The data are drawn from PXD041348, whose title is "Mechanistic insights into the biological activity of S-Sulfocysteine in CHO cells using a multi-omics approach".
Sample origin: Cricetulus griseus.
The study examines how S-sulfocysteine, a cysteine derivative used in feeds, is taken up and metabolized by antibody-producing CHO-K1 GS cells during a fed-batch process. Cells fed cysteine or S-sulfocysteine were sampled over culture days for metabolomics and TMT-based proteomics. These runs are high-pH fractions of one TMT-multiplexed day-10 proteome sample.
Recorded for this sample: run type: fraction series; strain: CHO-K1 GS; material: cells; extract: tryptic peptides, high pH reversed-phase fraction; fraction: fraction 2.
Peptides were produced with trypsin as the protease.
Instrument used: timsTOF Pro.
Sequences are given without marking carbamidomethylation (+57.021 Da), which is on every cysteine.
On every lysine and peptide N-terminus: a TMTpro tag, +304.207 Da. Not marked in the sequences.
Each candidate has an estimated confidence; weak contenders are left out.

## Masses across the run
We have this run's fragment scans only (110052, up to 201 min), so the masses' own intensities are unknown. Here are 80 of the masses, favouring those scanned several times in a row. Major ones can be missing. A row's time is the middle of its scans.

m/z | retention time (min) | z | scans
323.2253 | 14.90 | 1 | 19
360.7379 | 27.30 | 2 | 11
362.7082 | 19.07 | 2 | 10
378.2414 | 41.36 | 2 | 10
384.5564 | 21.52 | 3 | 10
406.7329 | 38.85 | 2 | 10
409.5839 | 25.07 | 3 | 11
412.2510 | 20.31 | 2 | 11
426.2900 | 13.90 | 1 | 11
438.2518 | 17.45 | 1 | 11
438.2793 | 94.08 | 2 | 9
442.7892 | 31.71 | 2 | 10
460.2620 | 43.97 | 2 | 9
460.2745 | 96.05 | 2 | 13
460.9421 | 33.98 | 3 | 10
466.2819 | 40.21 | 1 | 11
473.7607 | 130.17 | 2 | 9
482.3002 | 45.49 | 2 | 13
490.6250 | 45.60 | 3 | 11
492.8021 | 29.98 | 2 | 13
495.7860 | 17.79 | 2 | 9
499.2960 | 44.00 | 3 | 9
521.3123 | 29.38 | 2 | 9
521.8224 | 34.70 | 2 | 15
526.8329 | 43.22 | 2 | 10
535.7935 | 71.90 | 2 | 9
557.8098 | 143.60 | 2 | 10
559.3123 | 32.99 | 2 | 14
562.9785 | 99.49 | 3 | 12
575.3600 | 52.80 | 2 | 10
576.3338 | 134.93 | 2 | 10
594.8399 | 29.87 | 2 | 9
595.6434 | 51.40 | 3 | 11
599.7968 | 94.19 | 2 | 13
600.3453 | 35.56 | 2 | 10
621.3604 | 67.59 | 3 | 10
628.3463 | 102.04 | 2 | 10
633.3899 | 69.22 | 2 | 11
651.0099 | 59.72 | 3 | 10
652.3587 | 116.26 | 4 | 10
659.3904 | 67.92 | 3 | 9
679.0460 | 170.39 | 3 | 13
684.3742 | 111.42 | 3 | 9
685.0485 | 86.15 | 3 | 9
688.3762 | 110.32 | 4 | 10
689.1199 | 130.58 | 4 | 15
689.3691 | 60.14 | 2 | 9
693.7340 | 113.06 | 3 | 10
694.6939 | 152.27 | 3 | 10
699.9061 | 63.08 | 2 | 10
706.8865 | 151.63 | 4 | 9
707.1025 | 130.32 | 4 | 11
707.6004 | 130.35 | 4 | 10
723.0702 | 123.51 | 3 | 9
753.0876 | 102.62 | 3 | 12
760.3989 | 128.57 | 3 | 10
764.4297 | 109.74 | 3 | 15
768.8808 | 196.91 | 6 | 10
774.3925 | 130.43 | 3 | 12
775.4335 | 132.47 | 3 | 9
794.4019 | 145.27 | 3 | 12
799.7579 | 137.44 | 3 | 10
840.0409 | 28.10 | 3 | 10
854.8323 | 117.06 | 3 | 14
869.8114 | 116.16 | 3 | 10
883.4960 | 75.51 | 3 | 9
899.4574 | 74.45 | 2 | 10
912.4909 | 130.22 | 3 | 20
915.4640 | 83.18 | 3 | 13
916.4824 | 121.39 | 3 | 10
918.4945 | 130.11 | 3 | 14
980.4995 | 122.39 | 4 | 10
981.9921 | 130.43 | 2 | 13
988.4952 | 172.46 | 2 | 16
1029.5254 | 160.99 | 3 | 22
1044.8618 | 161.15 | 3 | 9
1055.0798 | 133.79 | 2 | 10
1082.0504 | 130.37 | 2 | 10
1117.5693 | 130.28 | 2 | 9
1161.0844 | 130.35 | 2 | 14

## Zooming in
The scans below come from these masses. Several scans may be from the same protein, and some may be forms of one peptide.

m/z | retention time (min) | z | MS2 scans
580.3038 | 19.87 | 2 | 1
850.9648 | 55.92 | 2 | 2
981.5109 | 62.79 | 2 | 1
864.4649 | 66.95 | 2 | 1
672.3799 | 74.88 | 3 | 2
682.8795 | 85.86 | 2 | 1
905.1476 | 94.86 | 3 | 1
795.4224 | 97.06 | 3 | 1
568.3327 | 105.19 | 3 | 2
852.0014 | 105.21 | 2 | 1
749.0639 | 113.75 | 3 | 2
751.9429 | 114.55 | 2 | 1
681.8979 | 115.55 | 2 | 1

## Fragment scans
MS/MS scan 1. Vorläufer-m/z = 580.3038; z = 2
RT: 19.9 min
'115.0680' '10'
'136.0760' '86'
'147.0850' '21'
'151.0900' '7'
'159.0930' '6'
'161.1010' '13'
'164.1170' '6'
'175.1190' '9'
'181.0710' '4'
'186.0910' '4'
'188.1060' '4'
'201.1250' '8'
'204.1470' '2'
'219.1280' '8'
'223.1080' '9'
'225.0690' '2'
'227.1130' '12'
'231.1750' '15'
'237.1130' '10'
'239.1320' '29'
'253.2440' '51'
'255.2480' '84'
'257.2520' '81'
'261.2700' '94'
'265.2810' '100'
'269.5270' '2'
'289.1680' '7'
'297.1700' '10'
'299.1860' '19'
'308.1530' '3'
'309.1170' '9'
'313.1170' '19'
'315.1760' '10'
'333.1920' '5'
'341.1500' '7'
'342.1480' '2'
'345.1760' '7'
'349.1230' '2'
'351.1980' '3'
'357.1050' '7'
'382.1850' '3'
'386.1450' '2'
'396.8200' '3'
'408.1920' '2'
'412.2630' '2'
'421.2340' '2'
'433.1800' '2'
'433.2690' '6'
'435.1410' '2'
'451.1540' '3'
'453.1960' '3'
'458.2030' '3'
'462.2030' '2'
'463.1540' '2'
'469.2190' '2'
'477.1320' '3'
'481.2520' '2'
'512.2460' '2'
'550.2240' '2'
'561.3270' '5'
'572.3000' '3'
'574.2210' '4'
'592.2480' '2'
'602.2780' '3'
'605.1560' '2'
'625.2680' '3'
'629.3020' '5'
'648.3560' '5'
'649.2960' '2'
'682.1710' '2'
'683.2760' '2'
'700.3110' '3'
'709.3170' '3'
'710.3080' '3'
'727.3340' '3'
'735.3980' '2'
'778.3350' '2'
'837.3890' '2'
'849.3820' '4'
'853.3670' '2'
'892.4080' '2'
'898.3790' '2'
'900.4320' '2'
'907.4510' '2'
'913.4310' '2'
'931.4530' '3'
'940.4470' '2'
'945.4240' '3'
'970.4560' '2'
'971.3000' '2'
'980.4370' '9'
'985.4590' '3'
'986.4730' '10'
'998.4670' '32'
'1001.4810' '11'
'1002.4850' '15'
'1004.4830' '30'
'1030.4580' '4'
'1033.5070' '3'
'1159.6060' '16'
Peak assignments: 136.0760 (immonium Y), 175.1190 (y1), 408.1920 (y3-NH3), 433.2690 (b1), 512.2460 (y4), 561.3270 (b2), 648.3560 (b3), 709.3170 (y6-H2O), 710.3080 (y6-NH3), 727.3340 (y6), 735.3980 (b4)
Matches:
#1 QQSSSYR | 90%
Source protein: Thyroid hormone receptor interactor 11 (Trip11, A0A8C2LRS5)

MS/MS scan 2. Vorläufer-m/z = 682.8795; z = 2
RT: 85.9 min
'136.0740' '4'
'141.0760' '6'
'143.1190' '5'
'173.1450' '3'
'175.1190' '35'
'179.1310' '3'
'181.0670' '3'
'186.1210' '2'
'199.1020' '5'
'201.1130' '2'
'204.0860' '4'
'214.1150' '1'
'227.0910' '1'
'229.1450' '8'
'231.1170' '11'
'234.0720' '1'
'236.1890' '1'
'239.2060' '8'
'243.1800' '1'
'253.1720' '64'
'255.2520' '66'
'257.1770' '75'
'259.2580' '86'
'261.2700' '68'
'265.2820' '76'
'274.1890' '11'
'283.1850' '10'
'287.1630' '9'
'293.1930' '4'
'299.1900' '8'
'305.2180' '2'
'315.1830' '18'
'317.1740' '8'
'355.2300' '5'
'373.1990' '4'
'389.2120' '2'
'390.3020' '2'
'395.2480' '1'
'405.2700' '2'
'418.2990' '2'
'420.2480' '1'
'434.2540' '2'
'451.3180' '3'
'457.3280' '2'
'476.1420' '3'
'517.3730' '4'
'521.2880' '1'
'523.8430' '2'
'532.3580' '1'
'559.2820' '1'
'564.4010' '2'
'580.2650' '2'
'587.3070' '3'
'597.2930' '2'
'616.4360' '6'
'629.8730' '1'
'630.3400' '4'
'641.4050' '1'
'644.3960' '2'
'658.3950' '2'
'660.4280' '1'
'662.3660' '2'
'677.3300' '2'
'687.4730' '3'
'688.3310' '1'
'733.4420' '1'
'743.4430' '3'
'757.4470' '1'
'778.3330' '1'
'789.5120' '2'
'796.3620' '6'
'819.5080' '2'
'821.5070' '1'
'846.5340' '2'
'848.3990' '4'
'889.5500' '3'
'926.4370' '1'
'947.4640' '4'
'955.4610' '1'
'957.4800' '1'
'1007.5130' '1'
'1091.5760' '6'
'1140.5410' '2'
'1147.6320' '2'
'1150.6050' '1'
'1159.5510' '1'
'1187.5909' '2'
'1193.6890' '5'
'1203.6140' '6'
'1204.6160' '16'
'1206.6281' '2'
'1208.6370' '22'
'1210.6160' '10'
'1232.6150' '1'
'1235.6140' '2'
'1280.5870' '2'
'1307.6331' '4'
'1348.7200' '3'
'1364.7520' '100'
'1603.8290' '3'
Peak assignments: 175.1190 (y1), 274.1890 (y2), 389.2120 (y3), 390.3020 (a1), 418.2990 (b1), 517.3730 (b2), 616.4360 (b3), 687.4730 (b4), 848.3990 (y7), 947.4640 (y8), 1091.5760 (b7), 1364.7520 (p)
Matches:
#1 LVVACEDVR | 90%
Source protein: Thyroid hormone receptor interactor 11 (Trip11, A0A8C2LRS5)

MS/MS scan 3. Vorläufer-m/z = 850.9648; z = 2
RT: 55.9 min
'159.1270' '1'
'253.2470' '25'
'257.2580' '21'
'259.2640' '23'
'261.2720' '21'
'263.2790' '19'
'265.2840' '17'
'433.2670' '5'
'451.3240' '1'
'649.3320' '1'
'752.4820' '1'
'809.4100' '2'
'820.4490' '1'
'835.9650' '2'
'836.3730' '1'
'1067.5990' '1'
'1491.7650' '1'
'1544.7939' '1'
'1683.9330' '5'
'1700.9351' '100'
Peak assignments: 433.2670 (b1), 451.3240 (y1), 752.4820 (y4), 1700.9351 (p)
Matches:
#1 QQSEGDSTIK | 90%
Source protein: Thyroid hormone receptor interactor 11 (Trip11, A0A8C2LRS5)

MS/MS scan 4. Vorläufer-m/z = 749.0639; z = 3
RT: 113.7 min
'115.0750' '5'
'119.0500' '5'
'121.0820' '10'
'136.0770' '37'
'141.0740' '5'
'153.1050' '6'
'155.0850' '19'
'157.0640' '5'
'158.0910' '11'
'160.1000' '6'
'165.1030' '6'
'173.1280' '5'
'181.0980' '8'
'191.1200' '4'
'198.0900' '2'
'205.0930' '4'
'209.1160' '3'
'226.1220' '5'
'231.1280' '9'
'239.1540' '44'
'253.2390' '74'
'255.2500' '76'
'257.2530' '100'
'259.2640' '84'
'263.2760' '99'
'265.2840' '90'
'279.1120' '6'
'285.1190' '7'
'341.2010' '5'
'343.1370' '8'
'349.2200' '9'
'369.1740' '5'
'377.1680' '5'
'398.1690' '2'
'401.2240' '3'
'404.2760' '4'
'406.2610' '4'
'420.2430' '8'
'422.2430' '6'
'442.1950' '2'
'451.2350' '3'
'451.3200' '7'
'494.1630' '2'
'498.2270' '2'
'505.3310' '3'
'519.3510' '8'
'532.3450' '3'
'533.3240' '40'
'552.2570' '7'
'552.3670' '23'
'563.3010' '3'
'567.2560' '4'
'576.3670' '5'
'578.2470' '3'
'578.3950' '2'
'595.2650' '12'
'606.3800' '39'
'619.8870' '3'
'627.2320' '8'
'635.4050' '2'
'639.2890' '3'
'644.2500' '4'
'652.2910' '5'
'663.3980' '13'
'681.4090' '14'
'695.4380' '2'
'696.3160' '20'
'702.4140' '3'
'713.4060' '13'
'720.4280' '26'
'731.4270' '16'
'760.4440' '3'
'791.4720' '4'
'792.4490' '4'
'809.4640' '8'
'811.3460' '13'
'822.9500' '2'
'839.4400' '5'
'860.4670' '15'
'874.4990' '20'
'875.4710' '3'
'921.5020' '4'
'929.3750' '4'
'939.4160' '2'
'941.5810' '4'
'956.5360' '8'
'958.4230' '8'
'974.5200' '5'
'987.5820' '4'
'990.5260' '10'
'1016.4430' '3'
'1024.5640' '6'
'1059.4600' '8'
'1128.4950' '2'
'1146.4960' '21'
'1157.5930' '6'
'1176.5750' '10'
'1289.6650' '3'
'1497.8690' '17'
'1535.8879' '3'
Peak assignments: 420.2430 (b1), 451.3200 (y1), 505.3310 (a2), 533.3240 (b2), 552.3670 (y2), 663.3980 (y3-H2O), 681.4090 (y3), 713.4060 (b4-H2O), 731.4270 (b4), 792.4490 (y4-NH3), 809.4640 (y4), 860.4670 (b5), 956.5360 (y5), 974.5200 (b6), 1176.5750 (b8), 1289.6650 (b9)
Matches:
#1 DIPTENSDIFQETK | 90%
Source protein: Thyroid hormone receptor interactor 11 (Trip11, A0A8C2LRS5)
Probably mixed in: TLSPGDNLSTFDTPYCR [z=3] - 595.2650 (y4), 606.3800 (b3), 696.3160 (y5), 1059.4600 (y8)

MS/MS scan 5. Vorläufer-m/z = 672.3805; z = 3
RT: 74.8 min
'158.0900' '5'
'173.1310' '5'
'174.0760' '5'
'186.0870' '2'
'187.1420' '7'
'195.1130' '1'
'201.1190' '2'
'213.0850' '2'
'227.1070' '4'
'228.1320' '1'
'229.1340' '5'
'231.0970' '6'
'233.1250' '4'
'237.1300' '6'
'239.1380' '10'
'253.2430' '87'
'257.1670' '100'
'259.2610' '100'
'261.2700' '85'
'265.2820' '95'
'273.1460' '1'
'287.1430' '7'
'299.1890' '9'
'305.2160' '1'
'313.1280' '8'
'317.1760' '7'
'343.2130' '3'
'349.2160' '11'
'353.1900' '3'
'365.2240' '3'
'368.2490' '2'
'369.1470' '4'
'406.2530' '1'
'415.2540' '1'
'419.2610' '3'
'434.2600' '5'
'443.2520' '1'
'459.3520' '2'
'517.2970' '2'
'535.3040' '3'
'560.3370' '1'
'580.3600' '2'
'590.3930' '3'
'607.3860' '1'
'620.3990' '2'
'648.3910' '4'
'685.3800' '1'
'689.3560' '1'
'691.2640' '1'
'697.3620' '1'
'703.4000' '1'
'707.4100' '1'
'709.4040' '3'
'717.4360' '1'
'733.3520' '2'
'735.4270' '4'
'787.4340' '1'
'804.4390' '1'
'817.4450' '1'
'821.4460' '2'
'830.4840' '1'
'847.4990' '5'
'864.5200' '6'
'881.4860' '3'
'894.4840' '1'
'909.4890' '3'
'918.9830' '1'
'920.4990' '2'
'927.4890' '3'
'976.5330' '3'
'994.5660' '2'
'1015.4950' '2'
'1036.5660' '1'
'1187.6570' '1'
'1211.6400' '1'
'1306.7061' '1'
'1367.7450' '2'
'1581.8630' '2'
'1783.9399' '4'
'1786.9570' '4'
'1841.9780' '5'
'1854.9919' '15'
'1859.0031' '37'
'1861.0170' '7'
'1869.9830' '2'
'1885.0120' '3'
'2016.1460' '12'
Peak assignments: 158.0900 (y1-NH3), 305.2160 (tag ion), 368.2490 (y3++), 434.2600 (b1), 517.2970 (b2-H2O), 535.3040 (b2), 590.3930 (y2-NH3), 620.3990 (a3), 648.3910 (b3), 735.4270 (b4), 804.4390 (b5-H2O), 847.4990 (y4-NH3), 864.5200 (y4), 909.4890 (b6), 976.5330 (y5-NH3), 1367.7450 (y9), 1581.8630 (y11)
Matches:
#1 ETLSSSLEEQKR | 90%
Source protein: Thyroid hormone receptor interactor 11 (Trip11, A0A8C2LRS5)

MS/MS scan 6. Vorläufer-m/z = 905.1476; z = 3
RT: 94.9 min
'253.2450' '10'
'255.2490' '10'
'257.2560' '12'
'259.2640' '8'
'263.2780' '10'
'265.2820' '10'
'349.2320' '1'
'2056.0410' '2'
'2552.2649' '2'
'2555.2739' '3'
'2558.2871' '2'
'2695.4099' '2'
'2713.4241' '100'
Peak assignments: 2056.0410 (b13), 2713.4241 (p)
Matches:
#1 SQTQDSNSQLKDDLLQER | 60%
Source protein: Thyroid hormone receptor interactor 11 (Trip11, A0A8C2LRS5), if the peptide is right

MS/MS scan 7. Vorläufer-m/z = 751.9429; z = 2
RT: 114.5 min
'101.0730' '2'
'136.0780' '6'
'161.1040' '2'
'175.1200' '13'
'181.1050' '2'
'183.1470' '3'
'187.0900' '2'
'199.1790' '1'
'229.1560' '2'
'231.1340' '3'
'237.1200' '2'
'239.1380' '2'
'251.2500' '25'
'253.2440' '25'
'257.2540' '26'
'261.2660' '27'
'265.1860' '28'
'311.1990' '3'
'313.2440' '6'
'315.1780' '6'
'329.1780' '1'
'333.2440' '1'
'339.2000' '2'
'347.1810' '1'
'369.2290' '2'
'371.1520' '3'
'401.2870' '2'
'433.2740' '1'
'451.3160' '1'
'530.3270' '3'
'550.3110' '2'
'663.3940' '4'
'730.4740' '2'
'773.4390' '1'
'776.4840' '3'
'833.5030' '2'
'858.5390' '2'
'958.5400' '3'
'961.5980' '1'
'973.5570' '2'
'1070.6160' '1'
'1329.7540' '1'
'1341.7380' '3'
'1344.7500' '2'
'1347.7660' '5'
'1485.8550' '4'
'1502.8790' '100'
Peak assignments: 175.1200 (y1), 401.2870 (y3), 433.2740 (b1), 530.3270 (y4), 730.4740 (b4), 858.5390 (b5), 973.5570 (b6), 1070.6160 (y9), 1502.8790 (p)
Matches:
#1 QIALQDELLR | 90%
Source protein: Thyroid hormone receptor interactor 11 (Trip11, A0A8C2LRS5)

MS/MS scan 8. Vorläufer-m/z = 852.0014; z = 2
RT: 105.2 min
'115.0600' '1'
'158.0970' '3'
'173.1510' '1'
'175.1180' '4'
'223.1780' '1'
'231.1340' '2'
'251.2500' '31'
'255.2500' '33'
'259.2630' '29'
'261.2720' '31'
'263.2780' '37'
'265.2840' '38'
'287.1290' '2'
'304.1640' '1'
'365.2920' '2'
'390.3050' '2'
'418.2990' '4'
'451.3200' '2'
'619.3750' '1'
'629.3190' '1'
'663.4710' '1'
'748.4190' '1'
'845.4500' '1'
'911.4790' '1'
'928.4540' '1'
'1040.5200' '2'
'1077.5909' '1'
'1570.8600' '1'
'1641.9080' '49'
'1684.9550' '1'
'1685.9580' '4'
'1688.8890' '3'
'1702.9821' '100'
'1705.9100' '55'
Peak assignments: 390.3050 (a1), 418.2990 (b1), 451.3200 (y1), 619.3750 (b3), 663.4710 (y3), 748.4190 (b4), 911.4790 (b5), 1040.5200 (b6), 1702.9821 (p)
Matches:
#1 LSNEYEVIK | 90%
Source protein: Thyroid hormone receptor interactor 11 (Trip11, A0A8C2LRS5)

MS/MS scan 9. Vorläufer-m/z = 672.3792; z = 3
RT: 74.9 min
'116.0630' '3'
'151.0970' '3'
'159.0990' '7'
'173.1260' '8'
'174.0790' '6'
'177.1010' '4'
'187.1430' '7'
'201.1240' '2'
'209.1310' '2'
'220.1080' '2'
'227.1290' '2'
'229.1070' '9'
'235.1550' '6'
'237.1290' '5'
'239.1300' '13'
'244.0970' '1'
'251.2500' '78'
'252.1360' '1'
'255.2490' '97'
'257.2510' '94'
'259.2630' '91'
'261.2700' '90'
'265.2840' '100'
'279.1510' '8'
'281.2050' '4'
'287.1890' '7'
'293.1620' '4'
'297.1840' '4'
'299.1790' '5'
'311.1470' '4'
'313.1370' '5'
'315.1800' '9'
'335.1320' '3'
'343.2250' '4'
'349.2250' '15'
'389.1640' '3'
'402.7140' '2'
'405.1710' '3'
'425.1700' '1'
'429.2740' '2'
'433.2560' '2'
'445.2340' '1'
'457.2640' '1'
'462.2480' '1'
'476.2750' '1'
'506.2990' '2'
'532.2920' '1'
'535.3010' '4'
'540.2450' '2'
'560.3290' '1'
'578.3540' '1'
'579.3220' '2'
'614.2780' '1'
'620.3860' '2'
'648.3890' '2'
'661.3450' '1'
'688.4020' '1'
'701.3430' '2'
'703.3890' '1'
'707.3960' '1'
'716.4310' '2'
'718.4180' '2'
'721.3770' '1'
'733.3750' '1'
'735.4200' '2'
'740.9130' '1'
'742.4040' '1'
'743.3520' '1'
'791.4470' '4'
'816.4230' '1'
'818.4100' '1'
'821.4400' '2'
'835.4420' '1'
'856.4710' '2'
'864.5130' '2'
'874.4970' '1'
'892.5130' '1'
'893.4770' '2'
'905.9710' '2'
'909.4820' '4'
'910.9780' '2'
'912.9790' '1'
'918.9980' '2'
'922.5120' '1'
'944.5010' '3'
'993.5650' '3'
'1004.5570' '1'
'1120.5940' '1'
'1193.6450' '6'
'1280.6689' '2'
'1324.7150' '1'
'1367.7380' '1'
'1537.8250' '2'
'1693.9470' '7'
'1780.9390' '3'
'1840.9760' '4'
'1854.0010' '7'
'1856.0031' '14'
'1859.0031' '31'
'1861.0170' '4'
The same precursor as scan 5 and at about the same time. The peaks in common include scan 5's b2, b3, b4, b6, y4 and y9.
Peak assignments: 535.3010 (b2), 620.3860 (a3), 648.3890 (b3), 735.4200 (b4), 740.9130 (y10++), 791.4470 (y11++), 864.5130 (y4), 909.4820 (b6), 993.5650 (y5), 1004.5570 (b7-H2O), 1280.6689 (b9), 1367.7380 (y9)
Matches:
#1 ETLSSSLEEQKR | 90%
Source protein: Thyroid hormone receptor interactor 11 (Trip11, A0A8C2LRS5)

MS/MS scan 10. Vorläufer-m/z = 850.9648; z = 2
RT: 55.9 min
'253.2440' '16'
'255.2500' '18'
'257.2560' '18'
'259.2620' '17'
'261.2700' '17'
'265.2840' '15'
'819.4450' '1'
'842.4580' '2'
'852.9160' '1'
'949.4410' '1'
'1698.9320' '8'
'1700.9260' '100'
Peak assignments: 842.4580 (p-NH3++), 949.4410 (b6), 1700.9260 (p)
Matches:
#1 QQSEGDSTIK | 60%
Source protein: Thyroid hormone receptor interactor 11 (Trip11, A0A8C2LRS5), if the peptide is right

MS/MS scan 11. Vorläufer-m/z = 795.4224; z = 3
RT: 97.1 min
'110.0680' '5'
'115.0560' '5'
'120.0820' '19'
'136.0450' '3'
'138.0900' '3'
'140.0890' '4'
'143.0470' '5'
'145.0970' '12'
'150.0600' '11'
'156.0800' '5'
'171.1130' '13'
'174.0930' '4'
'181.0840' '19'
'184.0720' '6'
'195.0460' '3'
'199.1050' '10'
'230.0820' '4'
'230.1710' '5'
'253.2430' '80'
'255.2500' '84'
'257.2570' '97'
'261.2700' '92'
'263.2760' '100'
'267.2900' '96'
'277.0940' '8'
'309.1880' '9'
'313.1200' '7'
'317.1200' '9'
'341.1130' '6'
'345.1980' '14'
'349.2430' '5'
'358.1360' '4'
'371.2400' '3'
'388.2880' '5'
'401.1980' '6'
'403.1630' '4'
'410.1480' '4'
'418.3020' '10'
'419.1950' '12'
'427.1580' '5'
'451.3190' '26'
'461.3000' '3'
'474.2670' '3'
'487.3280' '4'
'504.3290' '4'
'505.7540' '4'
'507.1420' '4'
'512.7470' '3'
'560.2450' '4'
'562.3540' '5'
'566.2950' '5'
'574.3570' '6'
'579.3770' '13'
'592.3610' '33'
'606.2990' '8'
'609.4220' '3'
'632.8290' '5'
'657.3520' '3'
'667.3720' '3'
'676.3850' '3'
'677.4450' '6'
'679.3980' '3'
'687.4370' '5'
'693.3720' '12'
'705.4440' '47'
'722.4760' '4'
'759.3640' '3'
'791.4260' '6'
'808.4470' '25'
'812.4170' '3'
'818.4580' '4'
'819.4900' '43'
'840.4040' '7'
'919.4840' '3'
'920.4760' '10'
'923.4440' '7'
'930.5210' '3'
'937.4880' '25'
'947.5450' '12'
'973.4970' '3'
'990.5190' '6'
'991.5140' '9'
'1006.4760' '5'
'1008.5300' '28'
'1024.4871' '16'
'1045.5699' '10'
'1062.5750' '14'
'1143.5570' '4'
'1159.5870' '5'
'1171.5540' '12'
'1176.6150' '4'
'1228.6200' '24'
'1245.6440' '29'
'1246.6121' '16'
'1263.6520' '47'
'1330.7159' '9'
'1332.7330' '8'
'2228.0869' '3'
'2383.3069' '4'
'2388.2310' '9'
Peak assignments: 358.1360 (int. NQD), 418.3020 (b1), 451.3190 (y1), 562.3540 (y2-NH3), 579.3770 (y2), 592.3610 (b3), 687.4370 (b4-H2O), 705.4440 (b4), 791.4260 (y4-NH3), 808.4470 (y4), 819.4900 (b5), 840.4040 (y12++), 919.4840 (y5-H2O), 930.5210 (b6-NH3), 937.4880 (y5), 947.5450 (b6), 990.5190 (y6-H2O), 1008.5300 (y6), 1062.5750 (b7), 1159.5870 (b8-NH3), 1176.6150 (b8), 1245.6440 (b9-H2O), 1246.6121 (b9-NH3), 1263.6520 (b9)
Matches:
#1 LSSLNQDNSLAEDNQK | 99%
Source protein: Thyroid hormone receptor interactor 11 (Trip11, A0A8C2LRS5)

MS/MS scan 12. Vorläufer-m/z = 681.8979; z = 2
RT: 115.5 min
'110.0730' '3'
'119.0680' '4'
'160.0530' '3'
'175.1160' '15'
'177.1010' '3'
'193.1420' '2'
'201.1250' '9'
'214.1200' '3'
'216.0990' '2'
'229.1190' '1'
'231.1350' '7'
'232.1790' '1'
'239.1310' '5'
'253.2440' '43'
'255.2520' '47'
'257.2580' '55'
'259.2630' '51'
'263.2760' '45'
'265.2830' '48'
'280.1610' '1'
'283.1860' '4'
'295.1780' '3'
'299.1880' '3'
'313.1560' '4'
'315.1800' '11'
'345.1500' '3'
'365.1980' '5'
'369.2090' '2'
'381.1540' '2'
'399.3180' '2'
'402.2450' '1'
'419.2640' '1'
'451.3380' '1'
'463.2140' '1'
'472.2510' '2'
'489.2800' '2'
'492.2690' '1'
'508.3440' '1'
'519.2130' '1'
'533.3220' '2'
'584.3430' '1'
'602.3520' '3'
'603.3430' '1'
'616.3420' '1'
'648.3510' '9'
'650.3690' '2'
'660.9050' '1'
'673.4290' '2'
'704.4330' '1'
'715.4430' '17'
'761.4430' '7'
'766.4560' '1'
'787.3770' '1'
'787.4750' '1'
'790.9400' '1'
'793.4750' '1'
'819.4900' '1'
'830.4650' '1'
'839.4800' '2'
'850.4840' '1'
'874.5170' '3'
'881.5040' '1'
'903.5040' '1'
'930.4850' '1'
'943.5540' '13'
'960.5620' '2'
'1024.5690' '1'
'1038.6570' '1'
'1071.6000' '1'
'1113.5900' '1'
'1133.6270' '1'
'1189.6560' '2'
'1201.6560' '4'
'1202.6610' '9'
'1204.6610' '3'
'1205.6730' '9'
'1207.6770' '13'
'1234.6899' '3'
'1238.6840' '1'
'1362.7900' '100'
Peak assignments: 175.1160 (y1), 402.2450 (y3), 472.2510 (y4-NH3), 489.2800 (y4), 533.3220 (b2), 584.3430 (y5-H2O), 602.3520 (y5), 648.3510 (b3), 715.4430 (y6), 761.4430 (b4), 830.4650 (y7), 874.5170 (b5), 943.5540 (y8), 1071.6000 (b7-H2O), 1362.7900 (p)
Matches:
#1 DIDLLSQVR | 90%
Source protein: Thyroid hormone receptor interactor 11 (Trip11, A0A8C2LRS5)

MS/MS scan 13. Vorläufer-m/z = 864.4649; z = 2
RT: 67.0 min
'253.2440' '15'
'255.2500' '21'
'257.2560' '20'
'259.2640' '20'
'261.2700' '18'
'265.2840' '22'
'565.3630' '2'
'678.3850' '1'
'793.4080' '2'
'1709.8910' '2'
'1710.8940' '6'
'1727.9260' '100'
Peak assignments: 565.3630 (y2), 678.3850 (b3), 793.4080 (b4), 1727.9260 (p)
Matches:
#1 MIEDQNQNK | 90%
Source protein: Thyroid hormone receptor interactor 11 (Trip11, A0A8C2LRS5)

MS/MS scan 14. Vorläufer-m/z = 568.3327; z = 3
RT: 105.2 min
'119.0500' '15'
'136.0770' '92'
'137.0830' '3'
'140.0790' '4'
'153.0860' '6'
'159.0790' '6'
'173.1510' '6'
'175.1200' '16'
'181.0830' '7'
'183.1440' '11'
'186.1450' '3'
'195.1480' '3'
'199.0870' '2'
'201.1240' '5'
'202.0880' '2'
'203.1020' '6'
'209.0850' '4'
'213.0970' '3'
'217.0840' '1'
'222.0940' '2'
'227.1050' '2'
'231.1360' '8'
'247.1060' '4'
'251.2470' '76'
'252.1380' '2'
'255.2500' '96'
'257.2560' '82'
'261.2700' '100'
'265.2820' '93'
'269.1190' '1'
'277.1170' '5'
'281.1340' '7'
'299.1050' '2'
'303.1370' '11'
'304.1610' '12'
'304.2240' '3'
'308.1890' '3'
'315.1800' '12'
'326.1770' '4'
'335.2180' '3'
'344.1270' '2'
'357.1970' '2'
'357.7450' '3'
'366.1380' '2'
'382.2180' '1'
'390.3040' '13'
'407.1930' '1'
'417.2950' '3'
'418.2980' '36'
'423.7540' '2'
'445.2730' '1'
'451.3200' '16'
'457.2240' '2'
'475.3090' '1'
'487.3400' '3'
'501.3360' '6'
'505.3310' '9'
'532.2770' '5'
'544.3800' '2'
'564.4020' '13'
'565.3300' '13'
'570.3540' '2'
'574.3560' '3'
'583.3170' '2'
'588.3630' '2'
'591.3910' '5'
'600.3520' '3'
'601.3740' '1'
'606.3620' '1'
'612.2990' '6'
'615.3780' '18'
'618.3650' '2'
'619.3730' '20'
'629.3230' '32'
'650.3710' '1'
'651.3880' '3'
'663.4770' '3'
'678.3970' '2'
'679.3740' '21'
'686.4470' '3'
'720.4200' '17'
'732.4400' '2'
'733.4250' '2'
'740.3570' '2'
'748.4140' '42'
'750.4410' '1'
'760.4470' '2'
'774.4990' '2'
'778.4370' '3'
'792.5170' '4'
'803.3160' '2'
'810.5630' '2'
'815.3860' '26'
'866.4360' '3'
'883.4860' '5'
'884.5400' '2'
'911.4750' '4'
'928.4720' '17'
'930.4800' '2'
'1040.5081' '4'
Same neutral mass as scan 8, at another charge and at about the same time. The peaks in common include scan 8's b1, b3, b4, b5, b6, y1 and y3.
Peak assignments: 136.0770 (immonium Y), 390.3040 (a1), 418.2980 (b1), 451.3200 (y1), 505.3310 (b2), 564.4020 (y2), 619.3730 (b3), 663.4770 (y3), 720.4200 (a4), 748.4140 (b4), 774.4990 (y4-H2O), 792.5170 (y4), 883.4860 (a5), 911.4750 (b5), 1040.5081 (b6)
Matches:
#1 LSNEYEVIK | 99%
Source protein: Thyroid hormone receptor interactor 11 (Trip11, A0A8C2LRS5)
Probably mixed in: IM[Oxidation]NVIGEPIDER [z=3] - 175.1200 (y1), 304.1610 (y2), 565.3300 (b2), 629.3230 (y5), 679.3740 (b3), 815.3860 (y7), 928.4720 (y8)

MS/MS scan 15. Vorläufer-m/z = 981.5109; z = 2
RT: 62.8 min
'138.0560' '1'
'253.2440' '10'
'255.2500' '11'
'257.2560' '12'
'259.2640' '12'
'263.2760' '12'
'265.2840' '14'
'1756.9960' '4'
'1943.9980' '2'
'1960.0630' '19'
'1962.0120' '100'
Peak assignments: 1962.0120 (p)
Matches:
#1 GTQSSDQTEICK | 60%
Source protein: Thyroid hormone receptor interactor 11 (Trip11, A0A8C2LRS5), if the peptide is right

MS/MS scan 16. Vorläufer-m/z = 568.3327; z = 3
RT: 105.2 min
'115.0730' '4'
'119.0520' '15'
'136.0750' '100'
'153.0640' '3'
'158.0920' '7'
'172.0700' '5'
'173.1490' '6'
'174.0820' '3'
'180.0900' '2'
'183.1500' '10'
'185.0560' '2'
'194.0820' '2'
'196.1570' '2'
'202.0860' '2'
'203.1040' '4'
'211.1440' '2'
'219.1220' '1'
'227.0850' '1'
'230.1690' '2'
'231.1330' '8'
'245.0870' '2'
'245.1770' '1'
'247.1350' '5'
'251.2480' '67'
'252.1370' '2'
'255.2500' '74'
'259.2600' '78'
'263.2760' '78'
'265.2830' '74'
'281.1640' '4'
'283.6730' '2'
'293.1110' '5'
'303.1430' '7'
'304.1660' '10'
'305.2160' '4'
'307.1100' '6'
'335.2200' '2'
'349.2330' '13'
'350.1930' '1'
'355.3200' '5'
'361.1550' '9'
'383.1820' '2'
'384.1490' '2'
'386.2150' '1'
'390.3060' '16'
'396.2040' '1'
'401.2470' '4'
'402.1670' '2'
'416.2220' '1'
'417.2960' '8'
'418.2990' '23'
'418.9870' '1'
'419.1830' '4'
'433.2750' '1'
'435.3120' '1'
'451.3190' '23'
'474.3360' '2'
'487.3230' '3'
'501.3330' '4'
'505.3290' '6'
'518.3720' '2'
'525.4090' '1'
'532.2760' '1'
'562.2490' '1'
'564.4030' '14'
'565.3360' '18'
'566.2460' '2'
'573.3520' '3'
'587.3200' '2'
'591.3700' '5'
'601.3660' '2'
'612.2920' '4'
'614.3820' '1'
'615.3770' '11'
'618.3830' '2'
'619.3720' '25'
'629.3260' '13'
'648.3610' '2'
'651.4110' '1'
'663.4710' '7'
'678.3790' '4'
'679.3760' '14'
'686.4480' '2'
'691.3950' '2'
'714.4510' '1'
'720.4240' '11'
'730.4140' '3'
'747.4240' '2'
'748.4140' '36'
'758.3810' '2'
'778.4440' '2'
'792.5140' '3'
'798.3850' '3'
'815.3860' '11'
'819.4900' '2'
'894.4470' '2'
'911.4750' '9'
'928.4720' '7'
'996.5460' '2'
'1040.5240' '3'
Same precursor as scan 14 and at about the same time. Recurring here: that scan's b3, b4, b5, b6, y1, y2, y3 and y4.
Peak assignments: 136.0750 (immonium Y), 305.2160 (tag ion), 390.3060 (a1), 418.2990 (b1), 451.3190 (y1), 487.3230 (b2-H2O), 505.3290 (b2), 564.4030 (y2), 601.3660 (b3-H2O), 619.3720 (b3), 663.4710 (y3), 720.4240 (a4), 748.4140 (b4), 792.5140 (y4), 894.4470 (b5-NH3), 911.4750 (b5), 1040.5240 (b6)
Matches:
#1 LSNEYEVIK | 99%
Source protein: Thyroid hormone receptor interactor 11 (Trip11, A0A8C2LRS5)
Probably mixed in: IM[Oxidation]NVIGEPIDER [z=3] - 565.3360 (b2), 629.3260 (y5), 679.3760 (b3), 778.4440 (b4), 815.3860 (y7), 928.4720 (y8)

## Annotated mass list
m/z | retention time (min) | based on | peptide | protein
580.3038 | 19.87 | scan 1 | QQSSSYR | Trip11
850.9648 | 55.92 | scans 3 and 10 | QQSEGDSTIK | Trip11
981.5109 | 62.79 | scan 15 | GTQSSDQTEICK (uncertain) | Trip11, if the peptide is right
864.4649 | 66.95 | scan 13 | MIEDQNQNK | Trip11
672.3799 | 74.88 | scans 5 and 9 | ETLSSSLEEQKR | Trip11
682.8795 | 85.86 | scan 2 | LVVACEDVR | Trip11
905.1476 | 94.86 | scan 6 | SQTQDSNSQLKDDLLQER (uncertain) | Trip11, if the peptide is right
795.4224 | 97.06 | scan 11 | LSSLNQDNSLAEDNQK | Trip11
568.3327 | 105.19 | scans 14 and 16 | LSNEYEVIK | Trip11
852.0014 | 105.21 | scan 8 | LSNEYEVIK | Trip11
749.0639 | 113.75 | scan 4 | DIPTENSDIFQETK | Trip11
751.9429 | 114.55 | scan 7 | QIALQDELLR | Trip11
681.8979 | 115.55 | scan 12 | DIDLLSQVR | Trip11

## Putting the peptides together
- Scans 1, 2, 3, 4, 5, 7, 8, 9, 11, 12, 13, 14 and 16: 10 peptides of Thyroid hormone receptor interactor 11 (Trip11, A0A8C2LRS5). These scans cover residues 91-97, 114-123, 402-417, 446-454, 460-468, 519-528, 680-688, 792-803, 916-924 and 983-996 of its 1977 residues. Scans 6, 10 and 15 may belong here too.